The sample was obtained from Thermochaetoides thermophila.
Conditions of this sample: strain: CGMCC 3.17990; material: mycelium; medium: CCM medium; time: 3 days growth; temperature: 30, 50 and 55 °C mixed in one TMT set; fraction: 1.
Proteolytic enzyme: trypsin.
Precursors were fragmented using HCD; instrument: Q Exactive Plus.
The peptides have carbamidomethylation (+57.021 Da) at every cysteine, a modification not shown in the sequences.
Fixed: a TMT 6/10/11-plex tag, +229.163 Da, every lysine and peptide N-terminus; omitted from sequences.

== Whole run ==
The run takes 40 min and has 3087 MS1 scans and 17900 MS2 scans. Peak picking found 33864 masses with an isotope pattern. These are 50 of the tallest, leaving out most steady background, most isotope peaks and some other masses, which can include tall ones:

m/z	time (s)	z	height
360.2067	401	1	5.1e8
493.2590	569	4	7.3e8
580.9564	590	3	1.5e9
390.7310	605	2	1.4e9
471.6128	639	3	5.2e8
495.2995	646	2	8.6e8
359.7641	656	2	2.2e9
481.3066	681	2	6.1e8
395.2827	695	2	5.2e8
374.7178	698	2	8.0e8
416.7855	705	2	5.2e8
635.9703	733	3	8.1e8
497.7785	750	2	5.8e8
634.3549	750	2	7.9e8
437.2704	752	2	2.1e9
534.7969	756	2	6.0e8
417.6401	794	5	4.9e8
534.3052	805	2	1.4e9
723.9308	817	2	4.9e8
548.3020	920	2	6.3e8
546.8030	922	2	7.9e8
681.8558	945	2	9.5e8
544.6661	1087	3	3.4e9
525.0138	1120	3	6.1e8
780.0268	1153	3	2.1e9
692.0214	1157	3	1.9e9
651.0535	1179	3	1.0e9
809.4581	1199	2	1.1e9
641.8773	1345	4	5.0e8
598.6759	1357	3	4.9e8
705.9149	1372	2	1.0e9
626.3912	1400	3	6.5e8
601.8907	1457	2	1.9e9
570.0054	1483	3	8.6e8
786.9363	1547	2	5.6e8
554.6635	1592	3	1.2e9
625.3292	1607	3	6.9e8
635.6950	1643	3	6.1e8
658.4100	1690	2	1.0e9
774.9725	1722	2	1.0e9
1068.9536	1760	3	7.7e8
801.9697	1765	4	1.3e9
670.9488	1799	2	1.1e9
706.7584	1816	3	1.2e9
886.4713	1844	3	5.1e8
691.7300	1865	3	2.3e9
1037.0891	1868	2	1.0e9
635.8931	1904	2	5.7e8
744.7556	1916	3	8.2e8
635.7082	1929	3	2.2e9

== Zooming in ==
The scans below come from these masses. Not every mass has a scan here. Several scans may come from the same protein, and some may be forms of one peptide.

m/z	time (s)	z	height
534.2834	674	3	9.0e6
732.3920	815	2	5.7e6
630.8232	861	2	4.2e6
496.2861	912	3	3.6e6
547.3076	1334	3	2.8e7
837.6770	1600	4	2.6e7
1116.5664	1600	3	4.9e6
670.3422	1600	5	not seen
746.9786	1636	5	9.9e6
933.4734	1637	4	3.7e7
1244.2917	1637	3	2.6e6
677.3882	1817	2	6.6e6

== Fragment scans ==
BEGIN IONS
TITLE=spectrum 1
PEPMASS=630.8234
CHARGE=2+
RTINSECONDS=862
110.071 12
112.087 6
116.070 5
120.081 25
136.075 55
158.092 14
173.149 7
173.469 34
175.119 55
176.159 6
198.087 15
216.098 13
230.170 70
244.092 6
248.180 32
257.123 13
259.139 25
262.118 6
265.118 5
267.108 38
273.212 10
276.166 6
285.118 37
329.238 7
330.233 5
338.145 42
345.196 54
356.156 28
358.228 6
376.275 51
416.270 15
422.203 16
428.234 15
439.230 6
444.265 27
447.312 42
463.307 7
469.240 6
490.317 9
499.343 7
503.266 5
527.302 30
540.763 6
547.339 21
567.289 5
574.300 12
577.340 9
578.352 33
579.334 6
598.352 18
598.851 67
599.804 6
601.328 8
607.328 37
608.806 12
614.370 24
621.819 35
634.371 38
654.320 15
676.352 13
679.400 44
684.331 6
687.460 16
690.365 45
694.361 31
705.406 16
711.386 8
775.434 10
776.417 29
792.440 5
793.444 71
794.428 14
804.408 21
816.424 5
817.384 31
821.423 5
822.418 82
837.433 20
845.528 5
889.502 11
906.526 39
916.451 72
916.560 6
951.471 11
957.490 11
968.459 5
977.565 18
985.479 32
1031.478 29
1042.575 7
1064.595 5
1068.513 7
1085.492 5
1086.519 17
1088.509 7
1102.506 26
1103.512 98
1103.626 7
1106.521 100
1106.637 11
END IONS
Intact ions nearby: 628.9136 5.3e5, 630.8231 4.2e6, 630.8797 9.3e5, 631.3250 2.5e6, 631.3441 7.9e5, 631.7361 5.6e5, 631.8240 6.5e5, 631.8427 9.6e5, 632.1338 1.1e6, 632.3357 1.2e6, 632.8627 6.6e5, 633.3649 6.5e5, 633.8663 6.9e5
Likeliest peptide: DVYSQYTR
Estimated confidence: high
From: DUF155 domain-containing protein (CTHT_0026180, G0S6B7, Chaetomium thermophilum)
Interpreted peaks:
ion	m/z
imm(R-17)	112.087
imm(Y)	136.075
y1-17	158.092
y1	175.119
tag ion	230.170
y2-17	259.139
y2	276.166
b1	345.196
a2	416.270
y3-17	422.203
y3	439.230
b2	444.265
y4	567.289
a3	579.334
b3	607.328
prec-18^2	621.819
y5	654.320
b4-18	676.352
b4	694.361
a5	794.428
b5-18	804.408
y6	817.384
b5	822.418
y7	916.451
a6	957.490
b6-17	968.459
b6	985.479
b7-18	1068.513
b7	1086.519
Probably mixed in: DASAPTLK, 2+, precursor 630.88. Ions: y1 376.275, b3 503.266, b4 574.300, y4 687.460, y6 845.528, y7 916.560

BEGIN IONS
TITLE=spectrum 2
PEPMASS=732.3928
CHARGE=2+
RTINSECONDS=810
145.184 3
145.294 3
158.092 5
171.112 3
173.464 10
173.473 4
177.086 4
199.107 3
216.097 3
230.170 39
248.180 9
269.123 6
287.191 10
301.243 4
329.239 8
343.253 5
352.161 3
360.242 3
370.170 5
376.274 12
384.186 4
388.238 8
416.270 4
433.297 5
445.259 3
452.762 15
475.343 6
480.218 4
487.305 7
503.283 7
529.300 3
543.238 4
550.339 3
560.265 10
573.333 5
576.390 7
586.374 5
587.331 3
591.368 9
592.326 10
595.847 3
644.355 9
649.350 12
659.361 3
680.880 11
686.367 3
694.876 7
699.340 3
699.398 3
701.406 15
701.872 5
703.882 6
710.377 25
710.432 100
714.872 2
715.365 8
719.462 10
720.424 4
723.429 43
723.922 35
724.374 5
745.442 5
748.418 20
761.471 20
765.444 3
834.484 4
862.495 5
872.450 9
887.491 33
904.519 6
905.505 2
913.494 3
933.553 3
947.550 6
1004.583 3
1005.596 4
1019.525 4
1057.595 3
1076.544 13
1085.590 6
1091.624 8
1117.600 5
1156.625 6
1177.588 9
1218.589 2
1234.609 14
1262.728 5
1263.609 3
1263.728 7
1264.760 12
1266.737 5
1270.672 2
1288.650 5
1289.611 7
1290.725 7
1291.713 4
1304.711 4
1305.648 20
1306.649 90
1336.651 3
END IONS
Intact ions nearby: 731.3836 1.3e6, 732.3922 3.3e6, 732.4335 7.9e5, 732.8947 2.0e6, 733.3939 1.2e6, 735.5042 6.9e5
Likeliest peptide: GTGFGVRPTANTG
Estimated confidence: high
From: Glucanase (CTHT_0050750, G0SD43, Chaetomium thermophilum)
Interpreted peaks:
ion	m/z
y2	177.086
tag ion	230.170
b1	287.191
a2	360.242
internal-PTAN	384.186
b2	388.238
b3	445.259
b7^2	452.762
y6-17	543.238
y6	560.265
b10^2	587.331
b4	592.326
b11^2	644.355
b5	649.350
b12-17^2	686.367
b12^2	694.876
y7-17	699.340
a6	720.424
b6	748.418
y9	872.450
b7-17	887.491
b7	904.519
y10	1019.525
y11	1076.544
b9-17	1085.590
b10-17	1156.625
y12	1177.588
b11-17	1270.672

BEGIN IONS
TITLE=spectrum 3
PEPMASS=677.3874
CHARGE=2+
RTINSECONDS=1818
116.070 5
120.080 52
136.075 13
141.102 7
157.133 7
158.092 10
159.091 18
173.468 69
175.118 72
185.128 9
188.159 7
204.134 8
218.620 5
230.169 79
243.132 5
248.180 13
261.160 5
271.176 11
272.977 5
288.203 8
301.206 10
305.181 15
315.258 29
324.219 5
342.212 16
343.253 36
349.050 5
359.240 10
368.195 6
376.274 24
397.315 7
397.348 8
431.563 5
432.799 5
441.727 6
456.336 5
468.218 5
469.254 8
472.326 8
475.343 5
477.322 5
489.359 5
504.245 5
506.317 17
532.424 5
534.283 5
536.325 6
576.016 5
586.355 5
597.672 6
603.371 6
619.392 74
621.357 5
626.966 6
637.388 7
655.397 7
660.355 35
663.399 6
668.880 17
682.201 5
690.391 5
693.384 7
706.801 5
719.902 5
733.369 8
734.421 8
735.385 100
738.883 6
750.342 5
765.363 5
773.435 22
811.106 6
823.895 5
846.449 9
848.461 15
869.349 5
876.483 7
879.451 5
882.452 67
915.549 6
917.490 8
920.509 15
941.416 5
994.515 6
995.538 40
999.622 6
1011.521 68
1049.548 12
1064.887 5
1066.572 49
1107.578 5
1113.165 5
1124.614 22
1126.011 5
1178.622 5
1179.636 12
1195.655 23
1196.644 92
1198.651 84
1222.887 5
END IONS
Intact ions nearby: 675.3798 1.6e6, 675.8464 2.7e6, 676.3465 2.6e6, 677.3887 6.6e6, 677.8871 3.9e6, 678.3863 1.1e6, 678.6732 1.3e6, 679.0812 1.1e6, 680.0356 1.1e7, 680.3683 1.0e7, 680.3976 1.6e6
Likeliest peptide: IYNDFIALR
Estimated confidence: high
From: DUF155 domain-containing protein (CTHT_0026180, G0S6B7, Chaetomium thermophilum)
Interpreted peaks:
ion	m/z
imm(F)	120.080
imm(Y)	136.075
internal-IA-28	157.133
y1-17	158.092
y1	175.118
internal-IA	185.128
tag ion	230.169
internal-FI	261.160
y2-17	271.176
y2	288.203
a1	315.258
y3-17	342.212
b1	343.253
y3	359.240
y4	472.326
b2	506.317
y5	619.392
prec-17^2	668.880
y6	734.421
b4	735.385
y7	848.461
b5	882.452
b6	995.538
y8	1011.521
b7-17	1049.548
b7	1066.572

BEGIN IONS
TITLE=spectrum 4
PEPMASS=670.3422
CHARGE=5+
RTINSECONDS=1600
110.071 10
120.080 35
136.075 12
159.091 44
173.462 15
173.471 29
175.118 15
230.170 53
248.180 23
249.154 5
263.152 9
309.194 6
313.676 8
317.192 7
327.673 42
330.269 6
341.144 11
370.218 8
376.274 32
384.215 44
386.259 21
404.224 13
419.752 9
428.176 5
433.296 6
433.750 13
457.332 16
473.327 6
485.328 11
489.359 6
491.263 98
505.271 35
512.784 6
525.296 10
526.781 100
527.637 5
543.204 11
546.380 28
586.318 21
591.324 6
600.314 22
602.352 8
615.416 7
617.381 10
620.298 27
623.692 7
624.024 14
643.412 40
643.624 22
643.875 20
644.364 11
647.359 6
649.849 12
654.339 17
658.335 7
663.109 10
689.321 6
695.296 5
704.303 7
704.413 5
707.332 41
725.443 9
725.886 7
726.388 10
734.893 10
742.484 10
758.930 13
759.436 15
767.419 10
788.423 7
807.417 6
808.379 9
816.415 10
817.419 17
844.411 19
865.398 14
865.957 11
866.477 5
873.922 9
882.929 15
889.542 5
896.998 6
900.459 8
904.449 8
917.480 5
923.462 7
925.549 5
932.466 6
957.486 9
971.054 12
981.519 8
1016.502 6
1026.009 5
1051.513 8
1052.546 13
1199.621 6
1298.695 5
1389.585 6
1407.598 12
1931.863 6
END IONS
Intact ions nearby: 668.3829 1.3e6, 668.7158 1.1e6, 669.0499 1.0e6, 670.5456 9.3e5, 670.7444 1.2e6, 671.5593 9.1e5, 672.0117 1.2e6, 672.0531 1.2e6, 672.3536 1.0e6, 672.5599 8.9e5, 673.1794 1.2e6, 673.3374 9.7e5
Likeliest peptide: TGHELVDAFVWVKPGGESDGTSDTSAAR
Estimated confidence: high
From: Glucanase (CTHT_0050750, G0SD43, Chaetomium thermophilum)
Interpreted peaks:
ion	m/z
imm(H)	110.071
imm(F)	120.080
imm(W)	159.091
y1	175.118
tag ion	230.170
b3^2	263.152
y3	317.192
b4^2	327.673
internal-PGGE	341.144
b5^2	384.215
y4	404.224
internal-PGGES	428.176
b6^2	433.750
internal-VK	457.332
b7^2	491.263
y5	505.271
b3	525.296
b8^2	526.781
internal-PGGESD	543.204
b9^2	600.314
y6	620.298
internal-WVK	643.412
b10^2	649.849
b4	654.339
y7-18	689.321
y15-18^2	695.296
y15^2	704.303
y7	707.332
internal-VWVK	742.484
b5	767.419
y8	808.379
y9	865.398
y16-18^2	873.922
y16^2	882.929
y17-18^2	923.462
y17^2	932.466
b13^2	971.054
b7	981.519
y18-18^2	1016.502
b8	1052.546
b9	1199.621
b10	1298.695
y15-18	1389.585
y15	1407.598

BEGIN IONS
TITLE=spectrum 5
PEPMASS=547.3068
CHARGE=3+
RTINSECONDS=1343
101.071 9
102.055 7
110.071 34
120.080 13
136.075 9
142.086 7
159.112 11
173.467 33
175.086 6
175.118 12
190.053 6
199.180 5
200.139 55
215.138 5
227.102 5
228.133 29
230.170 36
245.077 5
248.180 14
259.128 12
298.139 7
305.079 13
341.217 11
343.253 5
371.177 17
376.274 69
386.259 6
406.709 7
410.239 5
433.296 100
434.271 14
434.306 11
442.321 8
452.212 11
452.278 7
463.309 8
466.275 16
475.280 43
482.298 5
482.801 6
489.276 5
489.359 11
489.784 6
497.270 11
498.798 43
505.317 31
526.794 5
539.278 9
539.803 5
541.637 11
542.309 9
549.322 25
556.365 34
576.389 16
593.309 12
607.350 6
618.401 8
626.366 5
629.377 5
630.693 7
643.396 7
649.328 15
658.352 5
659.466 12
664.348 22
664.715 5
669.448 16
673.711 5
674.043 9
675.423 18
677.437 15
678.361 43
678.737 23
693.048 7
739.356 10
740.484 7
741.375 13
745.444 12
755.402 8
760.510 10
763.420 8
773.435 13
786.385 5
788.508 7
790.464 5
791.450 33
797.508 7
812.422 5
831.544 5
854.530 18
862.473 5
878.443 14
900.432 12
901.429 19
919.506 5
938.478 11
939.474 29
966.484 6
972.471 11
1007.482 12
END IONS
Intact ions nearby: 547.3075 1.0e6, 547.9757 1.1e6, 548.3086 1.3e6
Likeliest peptide: LVNLAGGHTPFER
Estimated confidence: fairly high
From: Putative UPF0619 GPI-anchored membrane protein (CTHT_0072360, G0SFW3, Chaetomium thermophilum)
Interpreted peaks:
ion	m/z
imm(E)	102.055
imm(H)	110.071
imm(F)	120.080
y1	175.118
tag ion	230.170
b1	343.253
b2	442.321
prec-17^3	541.637
b3	556.365
y5	649.328
b4	669.448
b5	740.484
y6	786.385
b6	797.508
b7	854.530
y8	900.432

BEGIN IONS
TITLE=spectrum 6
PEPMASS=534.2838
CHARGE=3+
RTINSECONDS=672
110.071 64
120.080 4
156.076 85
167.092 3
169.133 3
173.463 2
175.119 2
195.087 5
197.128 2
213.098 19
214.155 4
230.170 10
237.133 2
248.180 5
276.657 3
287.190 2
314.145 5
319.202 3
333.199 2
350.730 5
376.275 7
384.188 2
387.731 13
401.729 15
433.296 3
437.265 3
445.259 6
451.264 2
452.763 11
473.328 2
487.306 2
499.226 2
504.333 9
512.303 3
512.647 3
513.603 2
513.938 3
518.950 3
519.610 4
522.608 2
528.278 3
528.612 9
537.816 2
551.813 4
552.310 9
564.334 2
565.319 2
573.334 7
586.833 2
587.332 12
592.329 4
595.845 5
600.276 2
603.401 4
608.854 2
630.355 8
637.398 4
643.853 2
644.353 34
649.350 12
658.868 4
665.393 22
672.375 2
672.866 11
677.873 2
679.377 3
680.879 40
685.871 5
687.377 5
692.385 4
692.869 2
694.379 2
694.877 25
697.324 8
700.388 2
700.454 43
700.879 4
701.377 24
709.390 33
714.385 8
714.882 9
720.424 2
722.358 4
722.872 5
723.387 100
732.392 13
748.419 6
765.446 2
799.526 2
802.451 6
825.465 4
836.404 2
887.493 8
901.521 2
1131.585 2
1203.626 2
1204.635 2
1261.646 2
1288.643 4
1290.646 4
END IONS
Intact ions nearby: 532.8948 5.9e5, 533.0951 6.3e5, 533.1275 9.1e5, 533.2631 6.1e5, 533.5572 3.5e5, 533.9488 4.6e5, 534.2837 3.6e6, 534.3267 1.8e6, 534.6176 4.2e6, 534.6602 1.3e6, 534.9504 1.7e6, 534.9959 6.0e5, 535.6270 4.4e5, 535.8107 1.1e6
Compared with scan 2, the neutral mass is about 137.06 Da heavier. Recurring here: scan 2's b3, b4, b5, b6, b7^2, b10^2, b11^2 and b12^2. Moved by the same mass: that scan's y2 to 314.145 (y3 here), y6 to 697.324 (y7 here).
Likeliest peptide: GTGFGVRPTANTGH
Estimated confidence: high
From: Glucanase (CTHT_0050750, G0SD43, Chaetomium thermophilum)
Interpreted peaks:
ion	m/z
imm(H)	110.071
imm(F)	120.080
y1	156.076
y2-18	195.087
y2	213.098
tag ion	230.170
b1	287.190
y3	314.145
internal-PTAN	384.188
b3	445.259
b7^2	452.763
y5	499.226
prec-18^3	528.278
prec-17^3	528.612
b9^2	551.813
a4	564.334
b10^2	587.332
b4	592.329
y6	600.276
b11^2	644.353
b5	649.350
b12-18^2	685.871
b12^2	694.877
y7	697.324
b13-18^2	714.385
b13-18^2+i	714.882
a6	720.424
b13^2	723.387
b6	748.419
y8-17	836.404
b7-17	887.493

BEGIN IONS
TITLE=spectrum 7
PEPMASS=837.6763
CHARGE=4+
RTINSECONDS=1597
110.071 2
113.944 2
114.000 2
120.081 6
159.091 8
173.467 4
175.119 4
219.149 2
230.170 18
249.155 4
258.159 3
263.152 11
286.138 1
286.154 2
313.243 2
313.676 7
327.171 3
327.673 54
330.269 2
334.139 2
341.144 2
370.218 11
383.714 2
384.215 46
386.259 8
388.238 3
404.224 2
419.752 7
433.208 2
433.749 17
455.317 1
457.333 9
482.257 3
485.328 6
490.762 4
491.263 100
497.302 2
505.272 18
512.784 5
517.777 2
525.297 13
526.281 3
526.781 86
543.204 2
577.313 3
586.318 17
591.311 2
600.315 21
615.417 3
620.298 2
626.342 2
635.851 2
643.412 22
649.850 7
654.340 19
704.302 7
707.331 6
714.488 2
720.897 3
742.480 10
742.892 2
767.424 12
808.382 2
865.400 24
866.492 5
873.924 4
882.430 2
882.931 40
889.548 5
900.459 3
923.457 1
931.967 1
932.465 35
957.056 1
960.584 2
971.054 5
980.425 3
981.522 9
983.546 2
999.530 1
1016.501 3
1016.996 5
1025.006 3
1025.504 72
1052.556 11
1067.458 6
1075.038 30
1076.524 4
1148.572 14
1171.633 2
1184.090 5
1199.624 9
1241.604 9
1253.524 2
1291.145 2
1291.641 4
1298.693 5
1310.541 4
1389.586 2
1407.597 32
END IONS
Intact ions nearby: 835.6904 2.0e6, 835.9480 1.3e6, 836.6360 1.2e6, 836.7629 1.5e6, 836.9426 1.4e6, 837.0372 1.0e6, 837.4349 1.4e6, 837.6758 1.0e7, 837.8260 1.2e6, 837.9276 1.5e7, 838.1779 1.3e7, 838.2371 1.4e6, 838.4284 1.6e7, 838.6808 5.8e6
The same neutral mass as scan 4, at another charge and at about the same time. The peaks in common include that scan's y6, y7, y8, y9, y15, y15^2, y16^2 and y17^2.
Likeliest peptide: TGHELVDAFVWVKPGGESDGTSDTSAAR
Estimated confidence: high
From: Glucanase (CTHT_0050750, G0SD43, Chaetomium thermophilum)
Interpreted peaks:
ion	m/z
imm(H)	110.071
imm(F)	120.081
imm(W)	159.091
y1	175.119
tag ion	230.170
internal-VW-28	258.159
b3^2	263.152
internal-VDA	286.138
internal-VW	286.154
b4^2	327.673
internal-DAF	334.139
internal-PGGE	341.144
b5^2	384.215
b2	388.238
y4	404.224
y9^2	433.208
b6^2	433.749
internal-KP	455.317
internal-VK	457.333
b7-18^2	482.257
b7^2	491.263
a3	497.302
y5	505.272
b8-18^2	517.777
b3	525.297
b8^2	526.781
internal-PGGESD	543.204
b9-18^2	591.311
b9^2	600.315
y6	620.298
a4	626.342
internal-WVK	643.412
b10^2	649.850
b4	654.340
y15^2	704.302
y7	707.331
internal-VWVK	742.480
b11^2	742.892
b5	767.424
y8	808.382
y9	865.400
b6	866.492
y16-18^2	873.924
y16^2	882.931
y17-18^2	923.457
y17^2	932.465
b13^2	971.054
y10	980.425
b7	981.522
y18-18^2	1016.501
y18-17^2	1016.996
y18^2	1025.504
b8	1052.556
y11	1067.458
y19^2	1075.038
y20^2	1148.572
a9	1171.633
y21^2	1184.090
b9	1199.624
y22^2	1241.604
y13	1253.524
y23^2	1291.145
y23^2+i	1291.641
b10	1298.693
y14	1310.541
y15-18	1389.586
y15	1407.597

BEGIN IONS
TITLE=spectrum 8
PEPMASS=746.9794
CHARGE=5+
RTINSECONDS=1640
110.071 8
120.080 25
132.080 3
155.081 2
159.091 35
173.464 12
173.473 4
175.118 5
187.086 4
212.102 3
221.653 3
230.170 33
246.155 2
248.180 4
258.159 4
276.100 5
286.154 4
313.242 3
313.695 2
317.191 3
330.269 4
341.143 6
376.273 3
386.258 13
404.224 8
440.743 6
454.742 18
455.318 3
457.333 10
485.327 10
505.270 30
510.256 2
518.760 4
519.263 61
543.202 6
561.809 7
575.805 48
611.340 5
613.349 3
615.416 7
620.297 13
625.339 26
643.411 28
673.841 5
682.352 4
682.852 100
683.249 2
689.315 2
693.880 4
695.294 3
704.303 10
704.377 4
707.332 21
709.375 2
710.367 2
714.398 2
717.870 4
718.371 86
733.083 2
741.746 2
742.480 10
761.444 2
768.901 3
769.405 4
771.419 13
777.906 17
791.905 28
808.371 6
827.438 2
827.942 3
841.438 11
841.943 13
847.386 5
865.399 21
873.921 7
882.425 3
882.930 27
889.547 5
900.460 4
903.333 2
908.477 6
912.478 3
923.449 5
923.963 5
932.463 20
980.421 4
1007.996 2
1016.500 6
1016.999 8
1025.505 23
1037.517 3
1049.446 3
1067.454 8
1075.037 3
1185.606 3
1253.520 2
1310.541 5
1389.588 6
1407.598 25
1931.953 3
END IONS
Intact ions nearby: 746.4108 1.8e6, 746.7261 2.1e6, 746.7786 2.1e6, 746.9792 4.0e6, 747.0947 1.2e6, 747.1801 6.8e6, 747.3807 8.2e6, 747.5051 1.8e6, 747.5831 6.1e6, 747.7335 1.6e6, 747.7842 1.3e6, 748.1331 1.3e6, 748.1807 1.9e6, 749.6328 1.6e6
Compared with scan 7, this peptide measures about 383.18 Da heavier. The peaks in common include that scan's y13, y14, y15, y15^2, y16^2, y17^2, y18^2 and y19^2. Moved by the same mass, divided by the ion's charge: that scan's b2 to 771.419 (b6 here), b3 to 908.477 (b7 here), b3^2 to 454.742 (b7^2 here), b4 to 1037.517 (b8 here), b4^2 to 519.263 (b8^2 here).
Likeliest peptide: PTANTGHELVDAFVWVKPGGESDGTSDTSAAR
Estimated confidence: high
From: Glucanase (CTHT_0050750, G0SD43, Chaetomium thermophilum)
Interpreted peaks:
ion	m/z
imm(H)	110.071
imm(F)	120.080
internal-PG	155.081
imm(W)	159.091
y1	175.118
internal-PGG	212.102
tag ion	230.170
y2	246.155
internal-VW-28	258.159
internal-VW	286.154
y3	317.191
internal-PGGE	341.143
y4	404.224
b7^2	454.742
internal-KP	455.318
internal-VK	457.333
y5	505.270
b8-18^2	510.256
b8^2	519.263
internal-PGGESD	543.202
b9^2	575.805
b4	613.349
y6	620.297
b10^2	625.339
internal-WVK	643.411
b11-18^2	673.841
b11^2	682.852
y7-18	689.315
y15-18^2	695.294
y15^2	704.303
y7	707.332
b5	714.398
b12^2	718.371
internal-VWVK	742.480
b6	771.419
b13^2	791.905
y8	808.371
b14^2	841.438
b14^2+i	841.943
y9-18	847.386
y9	865.399
y16-18^2	873.921
y16^2	882.930
b7	908.477
y17-18^2	923.449
y17^2	932.463
y10	980.421
y18-18^2	1016.500
y18-17^2	1016.999
y18^2	1025.505
b8	1037.517
y11-18	1049.446
y11	1067.454
y19^2	1075.037
y13	1253.520
y14	1310.541
y15-18	1389.588
y15	1407.598

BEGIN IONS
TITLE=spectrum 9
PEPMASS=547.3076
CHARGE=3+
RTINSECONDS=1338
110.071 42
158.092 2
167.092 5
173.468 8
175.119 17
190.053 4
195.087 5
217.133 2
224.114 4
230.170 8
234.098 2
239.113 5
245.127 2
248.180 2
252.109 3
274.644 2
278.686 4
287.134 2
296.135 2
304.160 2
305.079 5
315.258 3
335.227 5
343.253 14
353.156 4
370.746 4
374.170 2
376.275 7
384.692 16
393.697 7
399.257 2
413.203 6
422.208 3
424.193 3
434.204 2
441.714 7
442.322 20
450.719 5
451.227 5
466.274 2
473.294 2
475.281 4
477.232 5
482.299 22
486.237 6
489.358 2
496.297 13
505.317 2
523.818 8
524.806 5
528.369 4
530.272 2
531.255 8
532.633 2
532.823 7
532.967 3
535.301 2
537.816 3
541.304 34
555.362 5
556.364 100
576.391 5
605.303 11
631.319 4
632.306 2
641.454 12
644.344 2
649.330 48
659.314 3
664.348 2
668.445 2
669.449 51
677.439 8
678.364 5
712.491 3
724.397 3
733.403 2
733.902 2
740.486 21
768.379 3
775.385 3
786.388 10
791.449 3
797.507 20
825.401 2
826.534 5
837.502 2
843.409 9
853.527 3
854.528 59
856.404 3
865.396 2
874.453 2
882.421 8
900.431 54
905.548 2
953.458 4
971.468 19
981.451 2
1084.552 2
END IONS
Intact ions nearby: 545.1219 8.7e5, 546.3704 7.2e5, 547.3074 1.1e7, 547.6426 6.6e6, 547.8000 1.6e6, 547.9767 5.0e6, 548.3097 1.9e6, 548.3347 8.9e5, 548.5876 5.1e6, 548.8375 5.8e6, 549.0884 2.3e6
Same precursor as scan 5 and at about the same time. Recurring here: that scan's b4, b5, b6, b7, y1, y5, y6 and y8.
Likeliest peptide: LVNLAGGHTPFER
Estimated confidence: high
From: Putative UPF0619 GPI-anchored membrane protein (CTHT_0072360, G0SFW3, Chaetomium thermophilum)
Interpreted peaks:
ion	m/z
imm(H)	110.071
y1-17	158.092
internal-GH-28	167.092
y1	175.119
internal-GH	195.087
internal-PF-28	217.133
tag ion	230.170
internal-HT	239.113
internal-PF	245.127
internal-GGH	252.109
y4^2	274.644
y2-17	287.134
internal-GHT	296.135
y2	304.160
a1	315.258
b1	343.253
internal-GGHT	353.156
internal-PFE	374.170
y6-18^2	384.692
y6^2	393.697
y7-18^2	413.203
y7^2	422.208
y3-17	434.204
y8-18^2	441.714
b2	442.322
y8^2	450.719
y3	451.227
y9-18^2	477.232
y9^2	486.237
b8^2	496.297
a3	528.369
y4-18	530.272
y4-17	531.255
b9-18^2	537.816
prec-18^3	541.304
b3	556.364
y5-18	631.319
y5-17	632.306
a4	641.454
y5	649.330
b4	669.449
a5	712.491
b12-18^2	724.397
b12^2	733.403
b12^2+i	733.902
b5	740.486
y6-18	768.379
y6	786.388
b6	797.507
y7-18	825.401
a7	826.534
b7-17	837.502
y7	843.409
b7	854.528
y8-18	882.421
y8	900.431
y9-18	953.458
y9	971.468
y10	1084.552

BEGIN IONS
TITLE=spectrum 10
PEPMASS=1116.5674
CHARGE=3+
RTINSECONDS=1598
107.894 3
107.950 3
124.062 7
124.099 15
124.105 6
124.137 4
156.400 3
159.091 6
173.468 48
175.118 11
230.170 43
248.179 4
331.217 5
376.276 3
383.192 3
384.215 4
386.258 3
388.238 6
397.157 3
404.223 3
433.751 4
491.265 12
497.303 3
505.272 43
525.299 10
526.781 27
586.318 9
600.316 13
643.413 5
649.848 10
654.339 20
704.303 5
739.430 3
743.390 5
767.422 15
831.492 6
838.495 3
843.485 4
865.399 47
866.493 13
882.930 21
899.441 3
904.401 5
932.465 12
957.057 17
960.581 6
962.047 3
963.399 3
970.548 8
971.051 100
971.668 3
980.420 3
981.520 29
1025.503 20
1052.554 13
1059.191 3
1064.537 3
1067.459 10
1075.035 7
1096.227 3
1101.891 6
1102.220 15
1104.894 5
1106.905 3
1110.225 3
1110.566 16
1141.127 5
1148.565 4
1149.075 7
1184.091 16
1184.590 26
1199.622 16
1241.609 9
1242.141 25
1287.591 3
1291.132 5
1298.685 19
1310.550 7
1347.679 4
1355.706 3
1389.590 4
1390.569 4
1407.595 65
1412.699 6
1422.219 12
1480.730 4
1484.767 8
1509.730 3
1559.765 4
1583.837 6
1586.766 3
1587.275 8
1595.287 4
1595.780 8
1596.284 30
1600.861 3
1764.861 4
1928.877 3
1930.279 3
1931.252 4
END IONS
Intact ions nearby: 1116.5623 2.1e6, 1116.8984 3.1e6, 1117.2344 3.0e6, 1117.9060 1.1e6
The same neutral mass as scan 7, at another charge and at about the same time. The peaks in common include scan 7's y16^2, y17^2, y18^2, y19^2, y20^2, y21^2, y22^2 and y23^2.
Likeliest peptide: TGHELVDAFVWVKPGGESDGTSDTSAAR
Estimated confidence: high
From: Glucanase (CTHT_0050750, G0SD43, Chaetomium thermophilum)
Interpreted peaks:
ion	m/z
imm(W)	159.091
y1	175.118
tag ion	230.170
b1	331.217
b5^2	384.215
b2	388.238
y4	404.223
b6^2	433.751
b7^2	491.265
a3	497.303
y5	505.272
b3	525.299
b8^2	526.781
b9^2	600.316
internal-WVK	643.413
b10^2	649.848
b4	654.339
y15^2	704.303
a5	739.430
b5	767.422
a6	838.495
y9	865.399
b6	866.493
y16^2	882.930
y17^2	932.465
b13-18^2	962.047
y10-17	963.399
b13^2	971.051
y10	980.420
b7	981.520
y18^2	1025.503
b8	1052.554
y11	1067.459
y19^2	1075.035
prec-18^3	1110.566
b17^2	1141.127
y20^2	1148.565
y20^2+i	1149.075
y21^2	1184.091
y21^2+i	1184.590
b9	1199.622
y22^2	1241.609
b19^2	1242.141
y23^2	1291.132
b10	1298.685
y14	1310.550
y24^2	1347.679
b22-18^2	1355.706
y15-18	1389.590
y15-17	1390.569
y15	1407.595
b23^2	1422.219
y26^2	1480.730
b11	1484.767
b12	1583.837
b27^2	1587.275
y16	1764.861

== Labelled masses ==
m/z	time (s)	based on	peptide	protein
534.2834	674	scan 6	GTGFGVRPTANTGH	Glucanase (G0SD43)
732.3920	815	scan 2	GTGFGVRPTANTG	Glucanase (G0SD43)
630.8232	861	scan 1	DVYSQYTR	DUF155 domain-containing protein (G0S6B7)
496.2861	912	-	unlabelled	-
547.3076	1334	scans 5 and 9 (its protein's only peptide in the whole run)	LVNLAGGHTPFER	Putative UPF0619 GPI-anchored membrane protein (G0SFW3) (rests on one peptide)
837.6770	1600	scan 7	TGHELVDAFVWVKPGGESDGTSDTSAAR	Glucanase (G0SD43)
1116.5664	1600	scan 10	TGHELVDAFVWVKPGGESDGTSDTSAAR	Glucanase (G0SD43)
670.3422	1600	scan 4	TGHELVDAFVWVKPGGESDGTSDTSAAR	Glucanase (G0SD43)
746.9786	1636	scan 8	PTANTGHELVDAFVWVKPGGESDGTSDTSAAR	Glucanase (G0SD43)
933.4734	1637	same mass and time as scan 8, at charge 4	PTANTGHELVDAFVWVKPGGESDGTSDTSAAR	Glucanase (G0SD43)
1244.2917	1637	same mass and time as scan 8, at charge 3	PTANTGHELVDAFVWVKPGGESDGTSDTSAAR	Glucanase (G0SD43)
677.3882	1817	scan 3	IYNDFIALR	DUF155 domain-containing protein (G0S6B7)

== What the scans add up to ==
- Scans 1 and 3: 2 peptides of DUF155 domain-containing protein (CTHT_0026180, G0S6B7, Chaetomium thermophilum). These scans cover residues 180-187 and 411-419 of its 591 residues.
- Scans 2, 4, 6, 7, 8 and 10: 4 peptides of Glucanase (CTHT_0050750, G0SD43, Chaetomium thermophilum). These scans cover residues 402-440 of its 476 residues.